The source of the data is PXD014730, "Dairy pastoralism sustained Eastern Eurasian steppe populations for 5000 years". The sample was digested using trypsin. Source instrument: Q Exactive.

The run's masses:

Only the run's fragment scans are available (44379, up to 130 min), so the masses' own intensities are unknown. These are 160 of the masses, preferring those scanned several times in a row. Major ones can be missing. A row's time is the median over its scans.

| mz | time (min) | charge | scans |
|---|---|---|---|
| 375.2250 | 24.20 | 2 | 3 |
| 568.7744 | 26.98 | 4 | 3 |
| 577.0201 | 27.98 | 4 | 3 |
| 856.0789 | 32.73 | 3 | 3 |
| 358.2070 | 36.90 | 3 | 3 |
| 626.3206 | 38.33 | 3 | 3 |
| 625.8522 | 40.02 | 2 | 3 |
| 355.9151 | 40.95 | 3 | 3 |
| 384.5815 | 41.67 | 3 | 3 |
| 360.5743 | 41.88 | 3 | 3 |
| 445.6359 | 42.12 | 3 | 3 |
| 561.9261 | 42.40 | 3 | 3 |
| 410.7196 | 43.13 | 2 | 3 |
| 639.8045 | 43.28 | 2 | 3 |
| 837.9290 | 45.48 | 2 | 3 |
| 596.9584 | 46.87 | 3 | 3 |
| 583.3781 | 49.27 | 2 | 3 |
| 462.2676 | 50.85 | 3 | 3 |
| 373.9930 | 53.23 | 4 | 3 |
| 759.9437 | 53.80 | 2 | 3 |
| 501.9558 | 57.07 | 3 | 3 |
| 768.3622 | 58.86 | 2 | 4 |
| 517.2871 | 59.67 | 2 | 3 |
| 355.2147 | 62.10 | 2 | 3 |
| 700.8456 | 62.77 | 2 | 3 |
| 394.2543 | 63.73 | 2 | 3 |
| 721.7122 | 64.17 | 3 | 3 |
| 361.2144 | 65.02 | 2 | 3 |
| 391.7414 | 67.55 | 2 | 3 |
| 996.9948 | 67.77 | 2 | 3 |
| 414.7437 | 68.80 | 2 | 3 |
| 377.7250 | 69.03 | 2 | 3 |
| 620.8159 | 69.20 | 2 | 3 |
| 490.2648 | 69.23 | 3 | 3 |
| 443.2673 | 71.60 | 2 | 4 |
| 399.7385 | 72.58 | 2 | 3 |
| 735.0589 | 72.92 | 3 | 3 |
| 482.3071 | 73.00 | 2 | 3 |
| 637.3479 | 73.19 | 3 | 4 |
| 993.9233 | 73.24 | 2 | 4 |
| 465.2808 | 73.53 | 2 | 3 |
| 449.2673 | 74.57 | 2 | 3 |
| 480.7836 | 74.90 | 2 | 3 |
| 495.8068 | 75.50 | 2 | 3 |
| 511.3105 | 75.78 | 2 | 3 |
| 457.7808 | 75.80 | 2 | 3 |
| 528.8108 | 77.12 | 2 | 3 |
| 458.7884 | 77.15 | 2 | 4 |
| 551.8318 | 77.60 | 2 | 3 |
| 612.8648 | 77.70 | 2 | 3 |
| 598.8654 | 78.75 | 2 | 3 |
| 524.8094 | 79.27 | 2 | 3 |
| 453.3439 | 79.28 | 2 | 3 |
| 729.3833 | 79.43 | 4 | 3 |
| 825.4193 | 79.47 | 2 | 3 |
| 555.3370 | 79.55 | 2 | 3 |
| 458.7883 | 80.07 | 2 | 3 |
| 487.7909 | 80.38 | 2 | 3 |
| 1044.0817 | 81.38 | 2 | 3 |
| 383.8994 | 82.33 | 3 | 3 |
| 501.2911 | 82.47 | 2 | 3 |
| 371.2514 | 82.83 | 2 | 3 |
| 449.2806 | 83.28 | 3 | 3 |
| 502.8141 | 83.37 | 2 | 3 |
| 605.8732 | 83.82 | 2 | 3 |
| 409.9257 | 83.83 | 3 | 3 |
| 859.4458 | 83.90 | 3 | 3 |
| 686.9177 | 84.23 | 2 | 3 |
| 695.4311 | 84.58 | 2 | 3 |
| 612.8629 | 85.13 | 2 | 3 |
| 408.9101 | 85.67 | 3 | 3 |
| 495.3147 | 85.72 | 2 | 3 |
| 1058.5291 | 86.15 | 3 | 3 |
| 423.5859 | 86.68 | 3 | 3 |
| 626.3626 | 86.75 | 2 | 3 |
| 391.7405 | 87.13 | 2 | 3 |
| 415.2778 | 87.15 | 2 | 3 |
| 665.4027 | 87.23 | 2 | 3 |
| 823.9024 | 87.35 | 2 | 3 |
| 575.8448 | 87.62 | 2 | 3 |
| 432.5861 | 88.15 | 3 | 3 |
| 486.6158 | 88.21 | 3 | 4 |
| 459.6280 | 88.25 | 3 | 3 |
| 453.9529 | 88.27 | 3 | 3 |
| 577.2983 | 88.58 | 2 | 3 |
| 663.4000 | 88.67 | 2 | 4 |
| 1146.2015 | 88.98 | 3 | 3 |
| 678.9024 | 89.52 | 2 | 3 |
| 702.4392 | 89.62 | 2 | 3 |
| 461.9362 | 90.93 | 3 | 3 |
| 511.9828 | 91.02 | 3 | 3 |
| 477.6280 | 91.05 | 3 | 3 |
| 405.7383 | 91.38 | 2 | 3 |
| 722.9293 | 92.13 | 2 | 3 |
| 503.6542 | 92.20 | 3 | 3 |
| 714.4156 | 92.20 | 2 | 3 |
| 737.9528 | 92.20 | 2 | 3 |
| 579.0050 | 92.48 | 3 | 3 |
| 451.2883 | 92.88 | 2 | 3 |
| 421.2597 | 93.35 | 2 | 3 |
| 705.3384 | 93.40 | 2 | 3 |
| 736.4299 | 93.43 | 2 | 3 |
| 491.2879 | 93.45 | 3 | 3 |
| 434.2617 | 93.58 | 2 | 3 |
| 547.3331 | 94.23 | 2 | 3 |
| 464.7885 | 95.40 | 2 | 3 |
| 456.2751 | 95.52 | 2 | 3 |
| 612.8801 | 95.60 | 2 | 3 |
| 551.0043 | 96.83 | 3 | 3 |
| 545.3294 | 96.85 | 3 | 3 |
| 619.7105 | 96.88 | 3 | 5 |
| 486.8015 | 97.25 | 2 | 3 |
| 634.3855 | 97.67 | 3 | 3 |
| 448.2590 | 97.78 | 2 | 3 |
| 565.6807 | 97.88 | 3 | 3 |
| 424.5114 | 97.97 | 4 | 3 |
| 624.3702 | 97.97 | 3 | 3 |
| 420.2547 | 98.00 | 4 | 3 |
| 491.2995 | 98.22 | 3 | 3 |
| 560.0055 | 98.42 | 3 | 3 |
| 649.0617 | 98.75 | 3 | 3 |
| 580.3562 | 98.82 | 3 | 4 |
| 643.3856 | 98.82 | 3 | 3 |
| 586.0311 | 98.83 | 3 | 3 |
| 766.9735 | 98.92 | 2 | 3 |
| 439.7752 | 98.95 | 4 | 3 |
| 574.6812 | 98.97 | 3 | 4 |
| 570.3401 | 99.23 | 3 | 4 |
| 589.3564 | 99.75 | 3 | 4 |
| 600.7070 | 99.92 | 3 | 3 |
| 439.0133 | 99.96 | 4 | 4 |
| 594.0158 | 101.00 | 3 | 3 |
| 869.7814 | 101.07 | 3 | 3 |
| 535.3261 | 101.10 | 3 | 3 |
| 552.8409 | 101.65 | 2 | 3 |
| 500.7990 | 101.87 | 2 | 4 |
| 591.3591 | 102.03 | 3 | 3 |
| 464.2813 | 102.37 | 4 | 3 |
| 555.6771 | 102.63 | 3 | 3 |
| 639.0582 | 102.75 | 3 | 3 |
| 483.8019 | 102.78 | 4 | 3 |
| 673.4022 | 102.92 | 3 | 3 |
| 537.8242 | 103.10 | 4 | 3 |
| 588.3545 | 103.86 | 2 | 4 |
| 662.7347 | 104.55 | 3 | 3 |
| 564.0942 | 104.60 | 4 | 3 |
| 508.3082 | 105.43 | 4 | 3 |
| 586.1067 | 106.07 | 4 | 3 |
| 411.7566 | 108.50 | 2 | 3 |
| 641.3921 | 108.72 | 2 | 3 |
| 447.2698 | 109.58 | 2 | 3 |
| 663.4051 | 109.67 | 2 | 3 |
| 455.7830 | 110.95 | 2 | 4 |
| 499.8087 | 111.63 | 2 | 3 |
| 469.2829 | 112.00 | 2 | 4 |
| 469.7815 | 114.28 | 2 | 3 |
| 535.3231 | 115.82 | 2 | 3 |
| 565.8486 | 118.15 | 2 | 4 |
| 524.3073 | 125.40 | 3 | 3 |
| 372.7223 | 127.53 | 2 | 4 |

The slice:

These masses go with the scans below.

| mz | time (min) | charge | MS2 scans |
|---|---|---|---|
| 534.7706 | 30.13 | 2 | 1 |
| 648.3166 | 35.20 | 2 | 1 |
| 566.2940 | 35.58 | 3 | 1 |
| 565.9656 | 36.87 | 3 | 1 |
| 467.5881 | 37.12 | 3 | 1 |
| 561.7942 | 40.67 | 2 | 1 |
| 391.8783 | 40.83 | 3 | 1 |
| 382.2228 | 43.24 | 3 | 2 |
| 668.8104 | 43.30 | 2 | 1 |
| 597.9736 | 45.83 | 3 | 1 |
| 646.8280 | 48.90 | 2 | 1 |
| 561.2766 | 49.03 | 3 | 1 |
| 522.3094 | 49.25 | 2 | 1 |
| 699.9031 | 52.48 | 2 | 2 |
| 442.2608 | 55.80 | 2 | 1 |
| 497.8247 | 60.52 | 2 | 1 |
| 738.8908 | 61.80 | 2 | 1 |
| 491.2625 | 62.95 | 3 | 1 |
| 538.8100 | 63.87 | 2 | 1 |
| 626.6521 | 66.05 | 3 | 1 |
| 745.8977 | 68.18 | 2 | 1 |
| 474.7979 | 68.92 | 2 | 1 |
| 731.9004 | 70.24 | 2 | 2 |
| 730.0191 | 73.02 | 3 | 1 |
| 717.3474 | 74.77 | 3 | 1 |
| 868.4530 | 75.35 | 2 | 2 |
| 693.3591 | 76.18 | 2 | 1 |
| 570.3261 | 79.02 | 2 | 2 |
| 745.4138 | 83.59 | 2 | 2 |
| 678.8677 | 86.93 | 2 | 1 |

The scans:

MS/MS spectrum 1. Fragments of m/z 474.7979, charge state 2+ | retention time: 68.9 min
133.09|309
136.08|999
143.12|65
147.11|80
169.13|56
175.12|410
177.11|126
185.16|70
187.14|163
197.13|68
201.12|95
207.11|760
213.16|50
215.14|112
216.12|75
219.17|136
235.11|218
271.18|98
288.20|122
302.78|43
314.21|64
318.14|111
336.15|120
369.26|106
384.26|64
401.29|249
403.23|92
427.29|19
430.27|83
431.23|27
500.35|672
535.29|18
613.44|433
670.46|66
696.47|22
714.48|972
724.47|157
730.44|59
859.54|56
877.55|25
Fragment annotation:
* 175.12 = y1 +R
* 288.20 = y2 +L
* 401.29 = y3 +L
* 500.35 = y4 +V
* 613.44 = y5 +L
* 714.48 = y6 +T
* 877.55 = y7 +Y
* 235.11 = b2 +AY
* 336.15 = b3 +T
* 271.18 = y2-NH3
* 384.26 = y3-NH3
* 696.47 = y6-H2O
* 859.54 = y7-H2O
* 430.27 = y7-H2O(2+)
* 318.14 = b3-H2O
* 431.23 = b4-H2O
* 207.11 = a2
* 185.16 = internal-LV-CO
* 187.14 = internal-TL-CO
* 197.13 = internal-TL-H2O
* 213.16 = internal-LV
* 215.14 = internal-TL
* 314.21 = internal-TLV
* 427.29 = internal-TLVL
* 136.08 = Y immonium
Peptide candidates: {"AYTLVLLR": "99%"}

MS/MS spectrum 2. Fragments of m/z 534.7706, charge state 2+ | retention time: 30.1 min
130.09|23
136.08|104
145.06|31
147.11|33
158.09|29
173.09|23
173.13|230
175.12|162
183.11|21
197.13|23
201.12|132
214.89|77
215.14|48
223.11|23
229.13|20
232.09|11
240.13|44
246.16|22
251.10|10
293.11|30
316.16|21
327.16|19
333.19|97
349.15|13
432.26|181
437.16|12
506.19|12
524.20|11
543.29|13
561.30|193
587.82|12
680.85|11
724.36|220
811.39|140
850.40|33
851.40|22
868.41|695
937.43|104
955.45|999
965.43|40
Fragment annotation:
* 175.12 = y1 +R
* 246.16 = y2 +A
* 333.19 = y3 +S
* 432.26 = y4 +V
* 561.30 = y5 +E
* 724.36 = y6 +Y
* 811.39 = y7 +S
* 868.41 = y8 +G
* 955.45 = y9 +S
* 201.12 = b2 +IS
* 158.09 = y1-NH3
* 229.13 = y2-NH3
* 316.16 = y3-NH3
* 543.29 = y5-H2O
* 850.40 = y8-H2O
* 937.43 = y9-H2O
* 183.11 = b2-H2O
* 240.13 = b3-H2O
* 327.16 = b4-H2O
* 173.13 = a2
* 145.06 = internal-SG
* 223.11 = internal-SY-CO
* 232.09 = internal-SGS
* 251.10 = internal-SY
* 293.11 = internal-YE
* 437.16 = internal-GSYE
* 136.08 = Y immonium
Peptide candidates: {"ISGSYEVSAR": "99%"}

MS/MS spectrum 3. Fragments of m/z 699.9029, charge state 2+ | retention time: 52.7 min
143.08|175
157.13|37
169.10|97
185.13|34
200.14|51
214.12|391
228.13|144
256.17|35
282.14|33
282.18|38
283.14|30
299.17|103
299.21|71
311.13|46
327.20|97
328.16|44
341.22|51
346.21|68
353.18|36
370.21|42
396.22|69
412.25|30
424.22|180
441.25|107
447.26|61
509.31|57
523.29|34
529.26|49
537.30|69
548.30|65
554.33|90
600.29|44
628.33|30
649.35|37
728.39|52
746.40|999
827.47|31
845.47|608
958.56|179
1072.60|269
Fragment annotation:
* 346.21 = y4
* 447.26 = y5 +T
* 548.30 = y6 +T
* 649.35 = y7 +T
* 746.40 = y8 +P
* 845.47 = y9 +V
* 958.56 = y10 +I
* 1072.60 = y11 +N
* 143.08 = b2 +AA
* 214.12 = b3 +A
* 327.20 = b4 +L
* 441.25 = b5 +N
* 554.33 = b6 +I
* 200.14 = y2-H2O
* 728.39 = y8-H2O
* 827.47 = y9-H2O
* 424.22 = b5-NH3
* 537.30 = b6-NH3
* 299.21 = a4
* 157.13 = internal-AL-CO
* 185.13 = internal-AL
* 228.13 = internal-LN
* 256.17 = internal-AAL
* 299.17 = internal-ALN
* 341.22 = internal-LNI
* 370.21 = internal-AALN
* 412.25 = internal-ALNI
* 529.26 = internal-PTTTGA
Peptide candidates: {"AAALNIVPTTTGAAK": "99%"}

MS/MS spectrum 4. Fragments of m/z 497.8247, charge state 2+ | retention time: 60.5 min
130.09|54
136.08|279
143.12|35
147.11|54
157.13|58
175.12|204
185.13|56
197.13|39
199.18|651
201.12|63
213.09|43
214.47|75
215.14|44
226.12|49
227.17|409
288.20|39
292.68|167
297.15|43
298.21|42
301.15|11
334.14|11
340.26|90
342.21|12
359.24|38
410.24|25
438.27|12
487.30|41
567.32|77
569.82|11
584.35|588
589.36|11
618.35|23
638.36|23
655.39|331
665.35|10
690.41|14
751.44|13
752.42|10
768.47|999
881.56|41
Fragment annotation:
* 175.12 = y1 +R
* 288.20 = y2 +L
* 359.24 = y3 +A
* 487.30 = y4 +Q
* 584.35 = y5 +P
* 292.68 = y5(2+)
* 655.39 = y6 +A
* 768.47 = y7 +L
* 881.56 = y8 +I
* 227.17 = b2 +LI
* 340.26 = b3 +L
* 342.21 = y3-NH3
* 567.32 = y5-NH3
* 638.36 = y6-NH3
* 751.44 = y7-NH3
* 690.41 = b7-NH3
* 199.18 = a2
* 157.13 = internal-LA-CO
* 185.13 = internal-LA
* 226.12 = internal-PQ
* 297.15 = internal-APQ
* 298.21 = internal-ILA
* 410.24 = internal-LAPQ
Peptide candidates: {"LILAPQALR": "99%"}

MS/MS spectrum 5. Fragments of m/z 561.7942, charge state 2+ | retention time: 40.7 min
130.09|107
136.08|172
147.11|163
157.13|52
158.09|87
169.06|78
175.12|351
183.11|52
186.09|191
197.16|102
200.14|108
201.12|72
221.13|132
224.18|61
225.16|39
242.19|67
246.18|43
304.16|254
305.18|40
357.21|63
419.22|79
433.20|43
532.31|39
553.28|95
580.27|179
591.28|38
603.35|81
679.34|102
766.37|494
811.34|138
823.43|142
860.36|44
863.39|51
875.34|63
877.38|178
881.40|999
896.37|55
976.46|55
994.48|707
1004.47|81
Fragment annotation:
* 175.12 = y1 +R
* 304.16 = y2 +E
* 433.20 = y3 +E
* 580.27 = y4 +F
* 679.34 = y5 +V
* 766.37 = y6 +S
* 881.40 = y7 +D
* 994.48 = y8 +L
* 242.19 = b2 +KL
* 357.21 = b3 +D
* 158.09 = y1-NH3
* 863.39 = y7-H2O
* 224.18 = b2-H2O
* 225.16 = b2-NH3
* 553.28 = prec-NH3(2+)
Peptide candidates: {"KLDSVFEER": "99%"}

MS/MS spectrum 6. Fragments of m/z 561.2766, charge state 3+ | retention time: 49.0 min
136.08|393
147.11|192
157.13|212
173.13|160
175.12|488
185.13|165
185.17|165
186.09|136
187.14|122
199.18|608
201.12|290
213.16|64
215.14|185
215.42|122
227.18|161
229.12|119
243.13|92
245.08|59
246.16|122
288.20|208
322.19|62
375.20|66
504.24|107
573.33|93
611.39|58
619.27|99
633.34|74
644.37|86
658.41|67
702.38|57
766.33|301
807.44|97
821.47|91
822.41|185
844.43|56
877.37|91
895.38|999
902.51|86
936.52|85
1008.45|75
Fragment annotation:
* 175.12 = y1 +R
* 288.20 = y2 +I
* 573.33 = y5 +GLD
* 702.38 = y6 +E
* 633.34 = b5
* 136.08 = Y immonium
Peptide candidates: {"RYLAEEDTEGLDIR via the M+2 peak": "70%"}

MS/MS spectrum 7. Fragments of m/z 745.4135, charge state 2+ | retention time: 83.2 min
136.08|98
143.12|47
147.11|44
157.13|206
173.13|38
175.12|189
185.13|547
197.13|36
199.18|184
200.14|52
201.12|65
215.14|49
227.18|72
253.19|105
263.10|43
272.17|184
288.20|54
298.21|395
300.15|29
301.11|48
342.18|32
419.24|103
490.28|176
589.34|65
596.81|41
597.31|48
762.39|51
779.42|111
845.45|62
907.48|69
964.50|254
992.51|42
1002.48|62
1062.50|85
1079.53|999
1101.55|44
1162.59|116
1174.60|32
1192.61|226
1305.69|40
Fragment annotation:
* 175.12 = y1 +R
* 272.17 = y2 +P
* 419.24 = y3 +F
* 490.28 = y4 +A
* 589.34 = y5 +V
* 779.42 = y6 +W(kyn)
* 907.48 = y7 +Q
* 964.50 = y8 +G
* 1079.53 = y9 +D
* 1192.61 = y10 +I
* 596.81 = y10(2+)
* 1305.69 = y11 +L
* 185.13 = b2 +LA
* 298.21 = b3 +L
* 762.39 = y6-NH3
* 1062.50 = y9-NH3
* 1174.60 = y10-H2O
* 157.13 = a2
* 199.18 = internal-LI-CO
* 227.18 = internal-LI
* 301.11 = internal-DGQ
* 597.31 = y10(2+) 13C
Peptide candidates: {"LALIDGQW(kyn)VAFPR": "90%"}

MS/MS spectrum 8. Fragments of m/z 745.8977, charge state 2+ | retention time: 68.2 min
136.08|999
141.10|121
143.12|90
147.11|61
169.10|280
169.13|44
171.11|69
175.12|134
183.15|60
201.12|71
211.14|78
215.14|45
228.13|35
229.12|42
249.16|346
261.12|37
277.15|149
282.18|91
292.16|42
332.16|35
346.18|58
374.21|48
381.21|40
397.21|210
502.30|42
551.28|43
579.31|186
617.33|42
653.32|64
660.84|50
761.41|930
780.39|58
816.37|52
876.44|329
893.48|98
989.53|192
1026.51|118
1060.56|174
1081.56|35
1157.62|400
Fragment annotation: no ion series assigned
Peptide candidates: no peptide assigned

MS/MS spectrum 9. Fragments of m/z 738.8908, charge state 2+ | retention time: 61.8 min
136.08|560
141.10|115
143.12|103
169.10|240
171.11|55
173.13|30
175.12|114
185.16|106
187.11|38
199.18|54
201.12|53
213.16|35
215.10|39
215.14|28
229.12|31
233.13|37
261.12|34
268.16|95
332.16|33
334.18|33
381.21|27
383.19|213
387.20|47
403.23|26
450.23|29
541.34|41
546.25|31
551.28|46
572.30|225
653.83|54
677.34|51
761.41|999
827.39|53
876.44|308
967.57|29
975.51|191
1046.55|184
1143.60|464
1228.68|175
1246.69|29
Fragment annotation:
* 175.12 = y1 +R
* 450.23 = y4 +STS
* 551.28 = y5 +T
* 761.41 = y7 +PL
* 381.21 = y7(2+)
* 876.44 = y8 +D
* 975.51 = y9 +V
* 1046.55 = y10 +A
* 1143.60 = y11 +P
* 572.30 = y11(2+)
* 653.83 = y12(2+) +Y
* 171.11 = b2 +GI
* 334.18 = b3 +Y
* 143.12 = a2
* 141.10 = internal-PA-CO
* 169.10 = internal-PA
* 187.11 = internal-VD-CO
* 215.10 = internal-VD
* 215.14 = internal-LT
* 233.13 = internal-YP-CO
* 261.12 = internal-YP
* 268.16 = internal-PAV
* 332.16 = internal-YPA
* 383.19 = internal-PAVD
* 136.08 = Y immonium
Peptide candidates: {"GIYPAVDPLTSTSR": "99%"}

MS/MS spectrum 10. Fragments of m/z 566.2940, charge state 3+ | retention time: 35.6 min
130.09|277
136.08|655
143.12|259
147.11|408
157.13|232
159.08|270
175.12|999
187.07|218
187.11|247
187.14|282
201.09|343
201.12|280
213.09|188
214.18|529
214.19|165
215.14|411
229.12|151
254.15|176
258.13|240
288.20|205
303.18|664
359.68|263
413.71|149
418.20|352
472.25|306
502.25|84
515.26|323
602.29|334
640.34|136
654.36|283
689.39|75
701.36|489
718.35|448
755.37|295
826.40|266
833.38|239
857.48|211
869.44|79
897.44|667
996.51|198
Fragment annotation:
* 175.12 = y1 +R
* 303.18 = y3 +AG
* 418.20 = y4 +D
* 515.26 = y5 +P
* 258.13 = y5(2+)
* 602.29 = y6 +S
* 701.36 = y7 +V
* 472.25 = b4
* 640.34 = b6 +PA
* 755.37 = b7 +N(deam)
* 826.40 = b8 +A
* 413.71 = b8(2+)
* 897.44 = b9 +A
* 996.51 = b10 +V
* 869.44 = a9
* 159.08 = internal-AN(deam)-CO
* 187.07 = internal-AN(deam)
* 187.11 = internal-VS
* 213.09 = internal-DP
Peptide candidates: {"TRVDPAN(deam)AAVVSPDAGR": "98%"}

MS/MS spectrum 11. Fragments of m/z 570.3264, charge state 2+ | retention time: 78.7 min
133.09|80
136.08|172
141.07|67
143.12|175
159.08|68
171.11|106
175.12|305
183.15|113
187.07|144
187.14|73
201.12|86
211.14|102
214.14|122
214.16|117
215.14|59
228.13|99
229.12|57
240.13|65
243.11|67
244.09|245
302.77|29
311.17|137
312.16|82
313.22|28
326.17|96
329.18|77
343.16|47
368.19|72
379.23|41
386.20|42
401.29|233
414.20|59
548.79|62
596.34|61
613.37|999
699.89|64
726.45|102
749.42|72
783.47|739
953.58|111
Fragment annotation:
* 175.12 = y1 +R
* 401.29 = y3 +LL
* 613.37 = y5 +PD
* 726.45 = y6 +I
* 783.47 = y7 +G
* 953.58 = y9 +GL
* 187.07 = b2 +AD
* 244.09 = b3 +G
* 414.20 = b5 +LG
* 596.34 = y5-NH3
* 159.08 = a2
* 386.20 = a5
* 143.12 = internal-GL-CO
* 171.11 = internal-GL
* 183.15 = internal-IP-CO
* 201.12 = internal-DL-CO
* 211.14 = internal-IP
* 228.13 = internal-GLG
* 229.12 = internal-DL
* 326.17 = internal-IPD
* 343.16 = internal-DGLG
Peptide candidates: {"ADGLGIPDLLR": "99%"}

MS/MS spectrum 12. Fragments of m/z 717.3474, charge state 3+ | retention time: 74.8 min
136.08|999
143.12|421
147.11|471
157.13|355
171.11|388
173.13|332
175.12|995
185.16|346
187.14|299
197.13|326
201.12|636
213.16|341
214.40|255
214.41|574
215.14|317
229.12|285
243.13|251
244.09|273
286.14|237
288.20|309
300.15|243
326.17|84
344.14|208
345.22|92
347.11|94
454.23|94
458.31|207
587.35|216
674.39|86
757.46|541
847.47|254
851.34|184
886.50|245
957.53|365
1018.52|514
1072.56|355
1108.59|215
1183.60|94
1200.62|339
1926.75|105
Fragment annotation:
* 175.12 = y1 +R
* 345.22 = y3 +VA
* 458.31 = y4 +L
* 587.35 = y5 +E
* 757.46 = y7 +GL
* 886.50 = y8 +E
* 957.53 = y9 +A
* 1072.56 = y10 +D
* 1200.62 = y11 +Q
* 851.34 = b8
* 1183.60 = y11-NH3
* 300.15 = internal-EGL
Peptide candidates: {"M(ox)GSTVC(cam)QAVQDAEGLELVAR": "99%"}

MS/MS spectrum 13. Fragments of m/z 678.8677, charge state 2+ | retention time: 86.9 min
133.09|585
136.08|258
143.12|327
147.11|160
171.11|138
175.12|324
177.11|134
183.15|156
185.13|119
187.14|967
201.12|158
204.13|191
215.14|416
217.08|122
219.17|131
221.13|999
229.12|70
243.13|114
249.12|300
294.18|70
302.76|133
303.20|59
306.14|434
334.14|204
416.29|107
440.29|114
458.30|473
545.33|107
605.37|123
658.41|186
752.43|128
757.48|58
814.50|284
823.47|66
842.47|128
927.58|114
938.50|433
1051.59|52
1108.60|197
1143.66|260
Fragment annotation:
* 147.11 = y1 +K
* 458.30 = y4 +PTI
* 605.37 = y5 +F
* 752.43 = y6 +F
* 823.47 = y7 +A
* 938.50 = y8 +D
* 1108.60 = y10 +GL
* 249.12 = b2 +TF
* 306.14 = b3 +G
* 440.29 = y4-H2O
* 221.13 = a2
* 334.14 = internal-DAF
Peptide candidates: {"TFGLDAFFPTIK": "99%"}

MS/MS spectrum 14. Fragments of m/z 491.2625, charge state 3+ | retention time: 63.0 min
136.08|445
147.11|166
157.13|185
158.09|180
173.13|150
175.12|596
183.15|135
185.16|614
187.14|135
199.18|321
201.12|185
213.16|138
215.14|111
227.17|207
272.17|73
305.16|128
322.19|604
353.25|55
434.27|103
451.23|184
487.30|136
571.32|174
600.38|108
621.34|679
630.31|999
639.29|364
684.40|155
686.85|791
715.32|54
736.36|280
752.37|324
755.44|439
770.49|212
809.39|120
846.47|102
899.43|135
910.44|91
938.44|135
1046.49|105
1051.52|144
Fragment annotation:
* 175.12 = y1 +R
* 322.19 = y2 +F
* 451.23 = y3 +E
* 621.34 = y5 +GI
* 736.36 = y6 +D
* 899.43 = y7 +Y
* 1046.49 = y8 +F
* 630.31 = y10(2+) +GR
* 686.85 = y11(2+) +L
* 213.16 = b2 +VL
* 158.09 = y1-NH3
* 305.16 = y2-NH3
* 185.16 = a2
* 136.08 = Y immonium
Peptide candidates: {"VLGRFYDGIEFR": "99%"}

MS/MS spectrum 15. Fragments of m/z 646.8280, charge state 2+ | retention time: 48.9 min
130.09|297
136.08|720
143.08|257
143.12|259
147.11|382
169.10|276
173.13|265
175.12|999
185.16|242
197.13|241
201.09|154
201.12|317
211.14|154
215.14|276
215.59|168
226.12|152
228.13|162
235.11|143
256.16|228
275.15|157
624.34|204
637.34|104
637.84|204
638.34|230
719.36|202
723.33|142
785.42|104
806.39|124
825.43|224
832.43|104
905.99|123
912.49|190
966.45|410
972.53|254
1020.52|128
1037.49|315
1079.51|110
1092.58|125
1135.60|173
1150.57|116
Fragment annotation:
* 147.11 = y1 +K
* 719.36 = y7
* 966.45 = y9 +GW(kyn)
* 1037.49 = y10 +A
* 1150.57 = y11 +L
* 143.08 = b2 +AA
* 256.16 = b3 +L
* 130.09 = y1-NH3
* 201.12 = y2-NH3
Peptide candidates: {"AALAGW(kyn)SAEDVAK": "40%"}

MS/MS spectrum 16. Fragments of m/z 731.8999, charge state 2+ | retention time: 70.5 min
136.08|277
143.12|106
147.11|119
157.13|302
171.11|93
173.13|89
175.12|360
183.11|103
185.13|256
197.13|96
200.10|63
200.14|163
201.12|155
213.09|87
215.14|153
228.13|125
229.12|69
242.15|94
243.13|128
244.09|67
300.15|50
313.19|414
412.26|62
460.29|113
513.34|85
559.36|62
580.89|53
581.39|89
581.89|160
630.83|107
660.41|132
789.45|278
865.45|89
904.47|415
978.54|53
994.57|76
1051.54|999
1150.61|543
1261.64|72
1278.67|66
Fragment annotation:
* 175.12 = y1 +R
* 460.29 = y4 +SVV
* 559.36 = y5 +V
* 660.41 = y6 +T
* 789.45 = y7 +E
* 904.47 = y8 +D
* 1051.54 = y9 +F
* 1150.61 = y10 +V
* 1278.67 = y11 +Q
* 185.13 = b2 +AL
* 313.19 = b3 +Q
* 412.26 = b4 +V
* 1261.64 = y11-NH3
* 630.83 = y11-H2O(2+)
* 157.13 = a2
* 173.13 = internal-TV-CO
* 183.11 = internal-TV-H2O
* 200.14 = internal-QV-CO
* 201.12 = internal-TV
* 228.13 = internal-QV
* 242.15 = internal-LQ
Peptide candidates: {"ALQVFDETVSVVR": "99%"}

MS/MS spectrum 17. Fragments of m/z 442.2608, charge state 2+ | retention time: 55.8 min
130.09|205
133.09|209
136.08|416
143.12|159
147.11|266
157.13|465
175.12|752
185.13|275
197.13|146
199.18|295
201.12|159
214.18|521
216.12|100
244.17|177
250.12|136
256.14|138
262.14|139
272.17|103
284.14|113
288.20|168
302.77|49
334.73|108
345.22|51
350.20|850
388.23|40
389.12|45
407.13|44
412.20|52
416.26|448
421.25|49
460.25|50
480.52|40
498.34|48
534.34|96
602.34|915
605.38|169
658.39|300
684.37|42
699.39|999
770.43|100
Fragment annotation:
* 175.12 = y1 +R
* 288.20 = y2 +L
* 416.26 = y3 +Q
* 602.34 = y4 +W
* 699.39 = y5 +P
* 350.20 = y5(2+)
* 770.43 = y6 +A
* 185.13 = b2 +IA
* 157.13 = a2
* 256.14 = internal-PW-CO
* 284.14 = internal-PW
* 412.20 = internal-PWQ
Peptide candidates: {"IAPWQLR": "50%", "LAPWQLR": "50%"}
I/L variants: identical fragment masses.

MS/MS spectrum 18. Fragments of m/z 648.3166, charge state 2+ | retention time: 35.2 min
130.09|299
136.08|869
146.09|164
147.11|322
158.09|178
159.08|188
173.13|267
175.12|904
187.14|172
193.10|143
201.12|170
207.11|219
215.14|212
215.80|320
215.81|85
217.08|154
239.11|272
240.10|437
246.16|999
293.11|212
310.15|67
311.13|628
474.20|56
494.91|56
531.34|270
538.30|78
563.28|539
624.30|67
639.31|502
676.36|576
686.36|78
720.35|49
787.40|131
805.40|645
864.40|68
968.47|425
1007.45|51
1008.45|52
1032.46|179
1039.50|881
Fragment annotation:
* 175.12 = y1 +R
* 246.16 = y2 +A
* 563.28 = y5 +TTD
* 676.36 = y6 +I
* 805.40 = y7 +E
* 968.47 = y8 +Y
* 1039.50 = y9 +A
* 158.09 = y1-NH3
* 787.40 = y7-H2O
* 239.11 = b2-H2O
* 240.10 = b2-NH3
* 310.15 = b3-H2O
* 311.13 = b3-NH3
* 474.20 = b4-NH3
* 1032.46 = b9-H2O
* 639.31 = prec-H2O(2+)
* 187.14 = internal-IT-CO
* 215.14 = internal-IT
* 217.08 = internal-TD
* 293.11 = internal-YE
* 136.08 = Y immonium
Peptide candidates: {"QQAYEITTDAR": "99%"}

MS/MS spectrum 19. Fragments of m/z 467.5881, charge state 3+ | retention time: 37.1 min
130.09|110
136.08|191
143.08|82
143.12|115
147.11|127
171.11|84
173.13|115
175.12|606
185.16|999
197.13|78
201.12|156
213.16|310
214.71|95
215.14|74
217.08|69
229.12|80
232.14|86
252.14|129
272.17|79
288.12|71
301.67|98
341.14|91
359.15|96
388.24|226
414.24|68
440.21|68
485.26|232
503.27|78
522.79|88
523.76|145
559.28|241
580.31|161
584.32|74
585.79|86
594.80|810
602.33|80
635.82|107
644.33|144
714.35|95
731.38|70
Fragment annotation:
* 175.12 = y1 +R
* 388.24 = y3 +GR
* 503.27 = y4 +D
* 252.14 = y4(2+)
* 602.33 = y5 +V
* 301.67 = y5(2+)
* 731.38 = y6 +E
* 523.76 = y9(2+) +DTV
* 559.28 = y10(2+) +A
* 594.80 = y11(2+) +A
* 644.33 = y12(2+) +V
* 213.16 = b2 +LV
* 485.26 = y4-H2O
* 584.32 = y5-H2O
* 714.35 = y6-NH3
* 585.79 = y11-H2O(2+)
* 635.82 = y12-NH3(2+)
* 185.16 = a2
* 143.08 = internal-AA
* 143.12 = internal-VA-CO
* 171.11 = internal-VA
* 173.13 = internal-TV-CO
* 201.12 = internal-TV
* 217.08 = internal-DT
* 229.12 = internal-VE
* 288.12 = internal-ADT
* 359.15 = internal-AADT
Peptide candidates: {"LVAADTVEVDGRR": "99%"}

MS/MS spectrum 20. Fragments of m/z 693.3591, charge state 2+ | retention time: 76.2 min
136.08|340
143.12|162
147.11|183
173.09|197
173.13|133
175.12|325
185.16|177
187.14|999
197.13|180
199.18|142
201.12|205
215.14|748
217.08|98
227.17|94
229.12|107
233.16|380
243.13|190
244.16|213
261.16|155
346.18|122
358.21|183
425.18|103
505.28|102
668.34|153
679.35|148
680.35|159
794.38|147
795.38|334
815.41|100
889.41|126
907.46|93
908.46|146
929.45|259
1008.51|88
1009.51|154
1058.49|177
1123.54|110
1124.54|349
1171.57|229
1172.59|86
Fragment annotation:
* 147.11 = y1 +K
* 244.16 = y2 +P
* 358.21 = y3 +N
* 505.28 = y4 +F
* 668.34 = y5 +Y
* 815.41 = y6 +F
* 929.45 = y7 +N
* 1058.49 = y8 +E
* 1171.57 = y9 +L
* 215.14 = b2 +TL
* 197.13 = b2-H2O
* 1124.54 = b9-H2O
* 187.14 = a2
* 199.18 = internal-LL-CO
* 227.17 = internal-LL
* 243.13 = internal-LE
* 425.18 = internal-NFY
* 136.08 = Y immonium
Peptide candidates: {"TLLENFYFNPK": "99%"}

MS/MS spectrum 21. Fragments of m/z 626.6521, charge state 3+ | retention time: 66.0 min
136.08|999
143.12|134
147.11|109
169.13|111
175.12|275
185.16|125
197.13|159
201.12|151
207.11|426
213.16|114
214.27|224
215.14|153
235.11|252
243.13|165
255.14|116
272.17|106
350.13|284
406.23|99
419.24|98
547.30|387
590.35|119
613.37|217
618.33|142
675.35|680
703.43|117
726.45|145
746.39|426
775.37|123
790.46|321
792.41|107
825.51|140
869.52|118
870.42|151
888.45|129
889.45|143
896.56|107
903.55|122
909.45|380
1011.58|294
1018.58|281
Fragment annotation:
* 175.12 = y1 +R
* 272.17 = y2 +P
* 419.24 = y3 +F
* 547.30 = y5 +GA
* 618.33 = y6 +A
* 675.35 = y7 +G
* 746.39 = y8 +A
* 909.45 = y9 +Y
* 243.13 = b2 +IE
* 870.42 = b9
* 255.14 = y2-NH3
* 215.14 = a2
* 207.11 = internal-YA-CO
* 235.11 = internal-YA
* 136.08 = Y immonium
Peptide candidates: {"IEEALGDAAVYAGAGAFPR": "99%"}

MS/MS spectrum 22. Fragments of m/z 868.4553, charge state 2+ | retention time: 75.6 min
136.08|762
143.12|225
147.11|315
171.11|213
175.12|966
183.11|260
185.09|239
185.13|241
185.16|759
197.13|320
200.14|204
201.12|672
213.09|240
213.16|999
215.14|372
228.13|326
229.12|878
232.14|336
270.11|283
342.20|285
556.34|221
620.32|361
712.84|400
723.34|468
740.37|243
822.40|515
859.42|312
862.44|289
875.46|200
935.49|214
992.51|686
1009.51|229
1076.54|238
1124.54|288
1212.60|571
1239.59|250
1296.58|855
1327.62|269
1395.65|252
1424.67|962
Fragment annotation:
* 175.12 = y1 +R
* 232.14 = y2 +G
* 723.34 = y6
* 822.40 = y7 +V
* 935.49 = y8 +L
* 992.51 = y9 +G
* 1212.60 = y11 +GY
* 1327.62 = y12 +N(deam)
* 1424.67 = y13 +P
* 712.84 = y13(2+)
* 213.16 = b2 +IV
* 185.16 = a2
* 143.12 = internal-GL-CO
* 171.11 = internal-GL
* 183.11 = internal-VT-H2O
* 185.09 = internal-PN(deam)-CO
* 197.13 = internal-VP
* 201.12 = internal-VT
* 213.09 = internal-PN(deam)
* 270.11 = internal-PN(deam)G
* 136.08 = Y immonium
Peptide candidates: {"IVVPN(deam)GYGLVTFQDGR": "99%"}

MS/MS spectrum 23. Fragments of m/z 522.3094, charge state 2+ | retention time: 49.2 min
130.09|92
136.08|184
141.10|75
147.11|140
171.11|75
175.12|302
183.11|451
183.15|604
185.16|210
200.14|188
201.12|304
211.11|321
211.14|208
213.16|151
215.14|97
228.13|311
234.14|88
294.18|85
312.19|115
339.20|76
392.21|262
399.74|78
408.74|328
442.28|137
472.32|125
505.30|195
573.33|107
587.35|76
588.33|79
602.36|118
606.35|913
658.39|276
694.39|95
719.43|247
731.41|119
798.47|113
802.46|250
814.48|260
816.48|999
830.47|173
Fragment annotation:
* 147.11 = y1 +K
* 234.14 = y2 +S
* 392.21 = y4 +GT
* 505.30 = y5 +L
* 606.35 = y6 +T
* 719.43 = y7 +I
* 816.48 = y8 +P
* 408.74 = y8(2+)
* 228.13 = b2 +LN
* 130.09 = y1-NH3
* 588.33 = y6-H2O
* 798.47 = y8-H2O
* 399.74 = y8-H2O(2+)
* 211.11 = b2-NH3
* 200.14 = a2
* 171.11 = internal-LG
* 183.15 = internal-PI-CO
* 211.14 = internal-PI
* 215.14 = internal-IT
* 294.18 = internal-PIT-H2O
* 312.19 = internal-PIT
Peptide candidates: {"LNPITLGTSK": "99%"}

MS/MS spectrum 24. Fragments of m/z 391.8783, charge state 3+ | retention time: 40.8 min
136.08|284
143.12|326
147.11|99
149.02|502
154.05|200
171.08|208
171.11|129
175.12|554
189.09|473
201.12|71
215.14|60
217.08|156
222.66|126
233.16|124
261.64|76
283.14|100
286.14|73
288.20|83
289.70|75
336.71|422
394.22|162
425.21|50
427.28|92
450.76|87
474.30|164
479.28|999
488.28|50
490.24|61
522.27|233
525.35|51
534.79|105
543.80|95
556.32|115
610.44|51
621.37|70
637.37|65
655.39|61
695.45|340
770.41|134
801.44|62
Fragment annotation:
* 175.12 = y1 +R
* 222.66 = y3(2+) +LR
* 336.71 = y5(2+) +VE
* 394.22 = y6(2+) +D
* 450.76 = y7(2+) +L
* 479.28 = y8(2+) +G
* 543.80 = y9(2+) +E
* 217.08 = b2 +SE
* 427.28 = y3-NH3
* 556.32 = y4-NH3
* 655.39 = y5-NH3
* 770.41 = y6-NH3
* 534.79 = y9-H2O(2+)
* 189.09 = a2
* 143.12 = internal-GL-CO
* 171.11 = internal-GL
* 286.14 = internal-GLD
Peptide candidates: {"SEGLDVELRR": "99%"}

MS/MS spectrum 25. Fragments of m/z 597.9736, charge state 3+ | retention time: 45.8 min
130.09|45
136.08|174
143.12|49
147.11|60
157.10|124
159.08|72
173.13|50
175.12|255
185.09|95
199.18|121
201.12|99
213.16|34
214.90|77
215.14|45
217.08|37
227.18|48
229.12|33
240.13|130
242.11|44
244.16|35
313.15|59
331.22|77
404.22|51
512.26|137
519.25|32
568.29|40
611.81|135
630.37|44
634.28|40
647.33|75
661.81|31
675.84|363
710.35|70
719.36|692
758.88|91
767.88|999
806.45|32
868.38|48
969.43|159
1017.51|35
Fragment annotation:
* 175.12 = y1 +R
* 331.22 = y2 +R
* 630.37 = y5 +AVE
* 568.29 = y10(2+)
* 611.81 = y11(2+) +S
* 647.33 = y12(2+) +A
* 675.84 = y13(2+) +G
* 719.36 = y14(2+) +S
* 767.88 = y15(2+) +P
* 512.26 = y15(3+)
* 159.08 = b2 +AS
* 1017.51 = y9-NH3
* 710.35 = y14-H2O(2+)
* 758.88 = y15-H2O(2+)
* 240.13 = b3-H2O
* 157.10 = internal-PS-CO
* 185.09 = internal-PS
* 201.12 = internal-VE-CO
* 229.12 = internal-VE
* 242.11 = internal-PSG
* 313.15 = internal-PSGA
Peptide candidates: {"ASVPSGASTGAFEAVERR": "99%"}

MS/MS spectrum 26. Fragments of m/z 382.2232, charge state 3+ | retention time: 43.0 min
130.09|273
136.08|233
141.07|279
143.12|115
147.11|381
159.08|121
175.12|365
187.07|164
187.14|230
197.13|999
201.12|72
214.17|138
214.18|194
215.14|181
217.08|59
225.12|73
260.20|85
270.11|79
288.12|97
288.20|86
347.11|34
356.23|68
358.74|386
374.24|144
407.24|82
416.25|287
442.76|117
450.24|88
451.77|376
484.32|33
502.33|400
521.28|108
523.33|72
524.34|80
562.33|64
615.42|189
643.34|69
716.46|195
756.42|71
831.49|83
Fragment annotation:
* 147.11 = y1 +K
* 260.20 = y2 +I
* 374.24 = y3 +N
* 502.33 = y4 +K
* 615.42 = y5 +I
* 716.46 = y6 +T
* 358.74 = y6(2+)
* 831.49 = y7 +N(deam)
* 416.25 = y7(2+)
* 451.77 = y8(2+) +A
* 130.09 = y1-NH3
* 356.23 = y3-H2O
* 484.32 = y4-H2O
* 407.24 = y7-H2O(2+)
* 442.76 = y8-H2O(2+)
* 225.12 = b2-H2O
* 215.14 = a2
* 159.08 = internal-AN(deam)-CO
* 187.07 = internal-AN(deam)
* 217.08 = internal-N(deam)T
* 270.11 = internal-AN(deam)T-H2O
* 288.12 = internal-AN(deam)T
Peptide candidates: {"ELAN(deam)TIKNIK": "99%"}

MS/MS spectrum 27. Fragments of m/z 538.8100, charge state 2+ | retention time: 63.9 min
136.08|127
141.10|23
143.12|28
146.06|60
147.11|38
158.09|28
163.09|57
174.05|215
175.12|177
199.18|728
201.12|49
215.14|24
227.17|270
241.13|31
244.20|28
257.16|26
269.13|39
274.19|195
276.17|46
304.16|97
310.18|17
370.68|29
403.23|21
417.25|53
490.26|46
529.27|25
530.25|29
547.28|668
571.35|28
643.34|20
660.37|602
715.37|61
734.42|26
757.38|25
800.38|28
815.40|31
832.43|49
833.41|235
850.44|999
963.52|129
Fragment annotation:
* 175.12 = y1 +R
* 274.19 = y2 +V
* 403.23 = y3 +E
* 490.26 = y4 +S
* 547.28 = y5 +G
* 660.37 = y6 +L
* 850.44 = y7 +W(kyn)
* 963.52 = y8 +I
* 227.17 = b2 +II
* 417.25 = b3 +W(kyn)
* 158.09 = y1-NH3
* 257.16 = y2-NH3
* 529.27 = y5-H2O
* 530.25 = y5-NH3
* 643.34 = y6-NH3
* 832.43 = y7-H2O
* 833.41 = y7-NH3
* 199.18 = a2
* 276.17 = internal-IW(kyn)-CO
* 304.16 = internal-IW(kyn)
Peptide candidates: {"IIW(kyn)LGSEVR": "90%"}

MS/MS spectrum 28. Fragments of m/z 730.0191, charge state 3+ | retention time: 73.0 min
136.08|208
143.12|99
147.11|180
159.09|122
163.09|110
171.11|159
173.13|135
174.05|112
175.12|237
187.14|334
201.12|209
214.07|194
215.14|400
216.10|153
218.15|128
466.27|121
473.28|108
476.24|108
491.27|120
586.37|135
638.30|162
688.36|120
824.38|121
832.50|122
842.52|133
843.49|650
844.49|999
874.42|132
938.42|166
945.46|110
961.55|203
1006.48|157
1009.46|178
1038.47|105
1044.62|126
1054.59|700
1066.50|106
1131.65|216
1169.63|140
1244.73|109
Fragment annotation:
* 147.11 = y1 +K
* 218.15 = y2 +A
* 491.27 = y4 +C(cam)L
* 638.30 = y5 +M(ox)
* 824.38 = y6 +W
* 938.42 = y7 +N
* 1009.46 = y8 +A
* 171.11 = b2 +LG
* 1066.50 = b10
* 201.12 = y2-NH3
* 874.42 = y7-CH4SO
* 945.46 = y8-CH4SO
* 143.12 = a2
* 136.08 = Y immonium
* 159.09 = W immonium
Peptide candidates: {"LGM(ox)DGYRGISLANWM(ox)C(cam)LAK": "99%"}

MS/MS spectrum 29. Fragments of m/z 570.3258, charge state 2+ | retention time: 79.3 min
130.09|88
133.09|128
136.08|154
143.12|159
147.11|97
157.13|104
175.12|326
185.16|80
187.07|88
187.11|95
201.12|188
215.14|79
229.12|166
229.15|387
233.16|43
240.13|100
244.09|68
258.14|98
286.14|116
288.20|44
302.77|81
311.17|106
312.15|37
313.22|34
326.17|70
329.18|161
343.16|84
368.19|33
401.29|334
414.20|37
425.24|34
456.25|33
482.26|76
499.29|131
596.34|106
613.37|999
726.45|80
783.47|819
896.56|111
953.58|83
Same precursor as scan 11. The peaks in common include that scan's b3, b5, y1, y3, y5, y6, y7 and y9.
Fragment annotation:
* 175.12 = y1 +R
* 288.20 = y2 +L
* 401.29 = y3 +L
* 613.37 = y5 +PD
* 726.45 = y6 +I
* 783.47 = y7 +G
* 896.56 = y8 +L
* 953.58 = y9 +G
* 187.07 = b2 +AD
* 244.09 = b3 +G
* 414.20 = b5 +LG
* 499.29 = y4-NH3
* 596.34 = y5-NH3
* 201.12 = internal-DL-CO
* 229.12 = internal-DL
* 286.14 = internal-DGL
* 326.17 = internal-IPD
* 343.16 = internal-DGLG
Peptide candidates: {"ADGLGIPDLLR": "99%"}

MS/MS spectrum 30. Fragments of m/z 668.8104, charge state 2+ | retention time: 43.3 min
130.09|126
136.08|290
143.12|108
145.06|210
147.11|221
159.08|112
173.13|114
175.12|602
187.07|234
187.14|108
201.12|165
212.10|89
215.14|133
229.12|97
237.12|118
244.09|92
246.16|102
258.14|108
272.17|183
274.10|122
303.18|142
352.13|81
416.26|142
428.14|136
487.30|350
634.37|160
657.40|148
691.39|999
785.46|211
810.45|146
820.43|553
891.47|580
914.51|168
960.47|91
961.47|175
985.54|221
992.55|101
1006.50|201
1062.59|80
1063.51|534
Fragment annotation:
* 175.12 = y1 +R
* 303.18 = y2 +Q
* 416.26 = y3 +L
* 487.30 = y4 +A
* 634.37 = y5 +F
* 691.39 = y6 +G
* 820.43 = y7 +E
* 891.47 = y8 +A
* 1006.50 = y9 +D
* 1063.51 = y10 +G
* 145.06 = b2 +SG
* 274.10 = b3 +E
* 428.14 = b5-H2O
* 159.08 = internal-GE-CO
* 187.07 = internal-GE
* 244.09 = internal-GEG
Peptide candidates: {"SGEGDAEGFALQR": "99%"}

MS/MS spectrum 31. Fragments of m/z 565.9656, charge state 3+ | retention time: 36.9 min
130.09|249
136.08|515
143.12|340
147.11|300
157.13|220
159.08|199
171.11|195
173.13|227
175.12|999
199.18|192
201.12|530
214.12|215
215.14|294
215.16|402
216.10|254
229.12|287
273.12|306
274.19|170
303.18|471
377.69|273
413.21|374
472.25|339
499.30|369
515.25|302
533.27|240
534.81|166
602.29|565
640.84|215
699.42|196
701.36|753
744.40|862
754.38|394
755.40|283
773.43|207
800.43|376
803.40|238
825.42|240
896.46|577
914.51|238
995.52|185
Relative to scan 10, this peptide measures about 0.99 Da lighter. The peaks in common include that scan's b4, y1, y3, y5, y6 and y7. Moved by the same mass, divided by the ion's charge: that scan's b7 to 754.38, b8 to 825.42, b8(2+) to 413.21, b9 to 896.46, b10 to 995.52.
Fragment annotation:
* 175.12 = y1 +R
* 303.18 = y3 +AG
* 515.25 = y5 +PD
* 602.29 = y6 +S
* 701.36 = y7 +V
* 800.43 = y8 +V
* 472.25 = b4
* 754.38 = b7 +PAN
* 377.69 = b7(2+)
* 825.42 = b8 +A
* 413.21 = b8(2+)
* 896.46 = b9 +A
* 995.52 = b10 +V
* 143.12 = internal-AV-CO
* 171.11 = internal-AV
Peptide candidates: {"TRVDPANAAVVSPDAGR": "99%"}

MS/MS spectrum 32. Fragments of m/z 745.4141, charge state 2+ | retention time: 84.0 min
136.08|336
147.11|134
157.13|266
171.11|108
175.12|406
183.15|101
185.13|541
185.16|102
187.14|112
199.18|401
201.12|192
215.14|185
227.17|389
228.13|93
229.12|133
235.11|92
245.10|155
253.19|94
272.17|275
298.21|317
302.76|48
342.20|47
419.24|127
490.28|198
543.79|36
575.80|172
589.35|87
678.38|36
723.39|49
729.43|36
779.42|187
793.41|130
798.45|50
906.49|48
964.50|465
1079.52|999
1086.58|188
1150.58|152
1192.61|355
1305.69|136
The same precursor as scan 7. Recurring here: scan 7's y3, y4, y5, y6, y8, y9, y10 and y11.
Fragment annotation:
* 175.12 = y1 +R
* 272.17 = y2 +P
* 419.24 = y3 +F
* 490.28 = y4 +A
* 589.35 = y5 +V
* 779.42 = y6 +W(kyn)
* 964.50 = y8 +GQ
* 1079.52 = y9 +D
* 1192.61 = y10 +I
* 1305.69 = y11 +L
* 185.13 = b2 +LA
* 298.21 = b3 +L
* 157.13 = a2
* 171.11 = internal-VA
* 199.18 = internal-LI-CO
* 201.12 = internal-ID-CO
* 227.17 = internal-LI
* 229.12 = internal-ID
* 342.20 = internal-LID
Peptide candidates: {"LALIDGQW(kyn)VAFPR": "90%"}

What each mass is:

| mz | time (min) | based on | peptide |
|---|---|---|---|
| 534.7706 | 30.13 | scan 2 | ISGSYEVSAR |
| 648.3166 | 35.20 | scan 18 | QQAYEITTDAR |
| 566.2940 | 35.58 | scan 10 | TRVDPAN(deam)AAVVSPDAGR |
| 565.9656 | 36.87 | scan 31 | TRVDPANAAVVSPDAGR |
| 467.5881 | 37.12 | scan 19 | LVAADTVEVDGRR |
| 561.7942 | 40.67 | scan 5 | KLDSVFEER |
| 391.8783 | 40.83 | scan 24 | SEGLDVELRR |
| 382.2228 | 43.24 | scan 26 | ELAN(deam)TIKNIK |
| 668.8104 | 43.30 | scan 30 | SGEGDAEGFALQR |
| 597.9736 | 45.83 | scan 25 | ASVPSGASTGAFEAVERR |
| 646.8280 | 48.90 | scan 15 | AALAGW(kyn)SAEDVAK (only a guess) |
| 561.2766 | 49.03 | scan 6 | RYLAEEDTEGLDIR via the M+2 peak (uncertain) |
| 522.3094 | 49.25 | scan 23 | LNPITLGTSK |
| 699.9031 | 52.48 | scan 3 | AAALNIVPTTTGAAK |
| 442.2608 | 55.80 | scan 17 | IAPWQLR (I or L uncertain) |
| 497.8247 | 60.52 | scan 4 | LILAPQALR |
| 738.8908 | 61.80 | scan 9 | GIYPAVDPLTSTSR |
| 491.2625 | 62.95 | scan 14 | VLGRFYDGIEFR |
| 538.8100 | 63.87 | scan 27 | IIW(kyn)LGSEVR |
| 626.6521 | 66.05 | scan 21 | IEEALGDAAVYAGAGAFPR |
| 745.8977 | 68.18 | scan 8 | no label |
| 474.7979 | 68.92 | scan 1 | AYTLVLLR |
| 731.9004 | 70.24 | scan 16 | ALQVFDETVSVVR |
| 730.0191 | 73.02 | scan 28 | LGM(ox)DGYRGISLANWM(ox)C(cam)LAK |
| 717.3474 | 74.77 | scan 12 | M(ox)GSTVC(cam)QAVQDAEGLELVAR |
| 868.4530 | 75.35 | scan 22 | IVVPN(deam)GYGLVTFQDGR |
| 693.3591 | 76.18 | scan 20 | TLLENFYFNPK |
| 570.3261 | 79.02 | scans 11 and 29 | ADGLGIPDLLR |
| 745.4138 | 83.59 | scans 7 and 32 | LALIDGQW(kyn)VAFPR |
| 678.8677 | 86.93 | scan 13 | TFGLDAFFPTIK |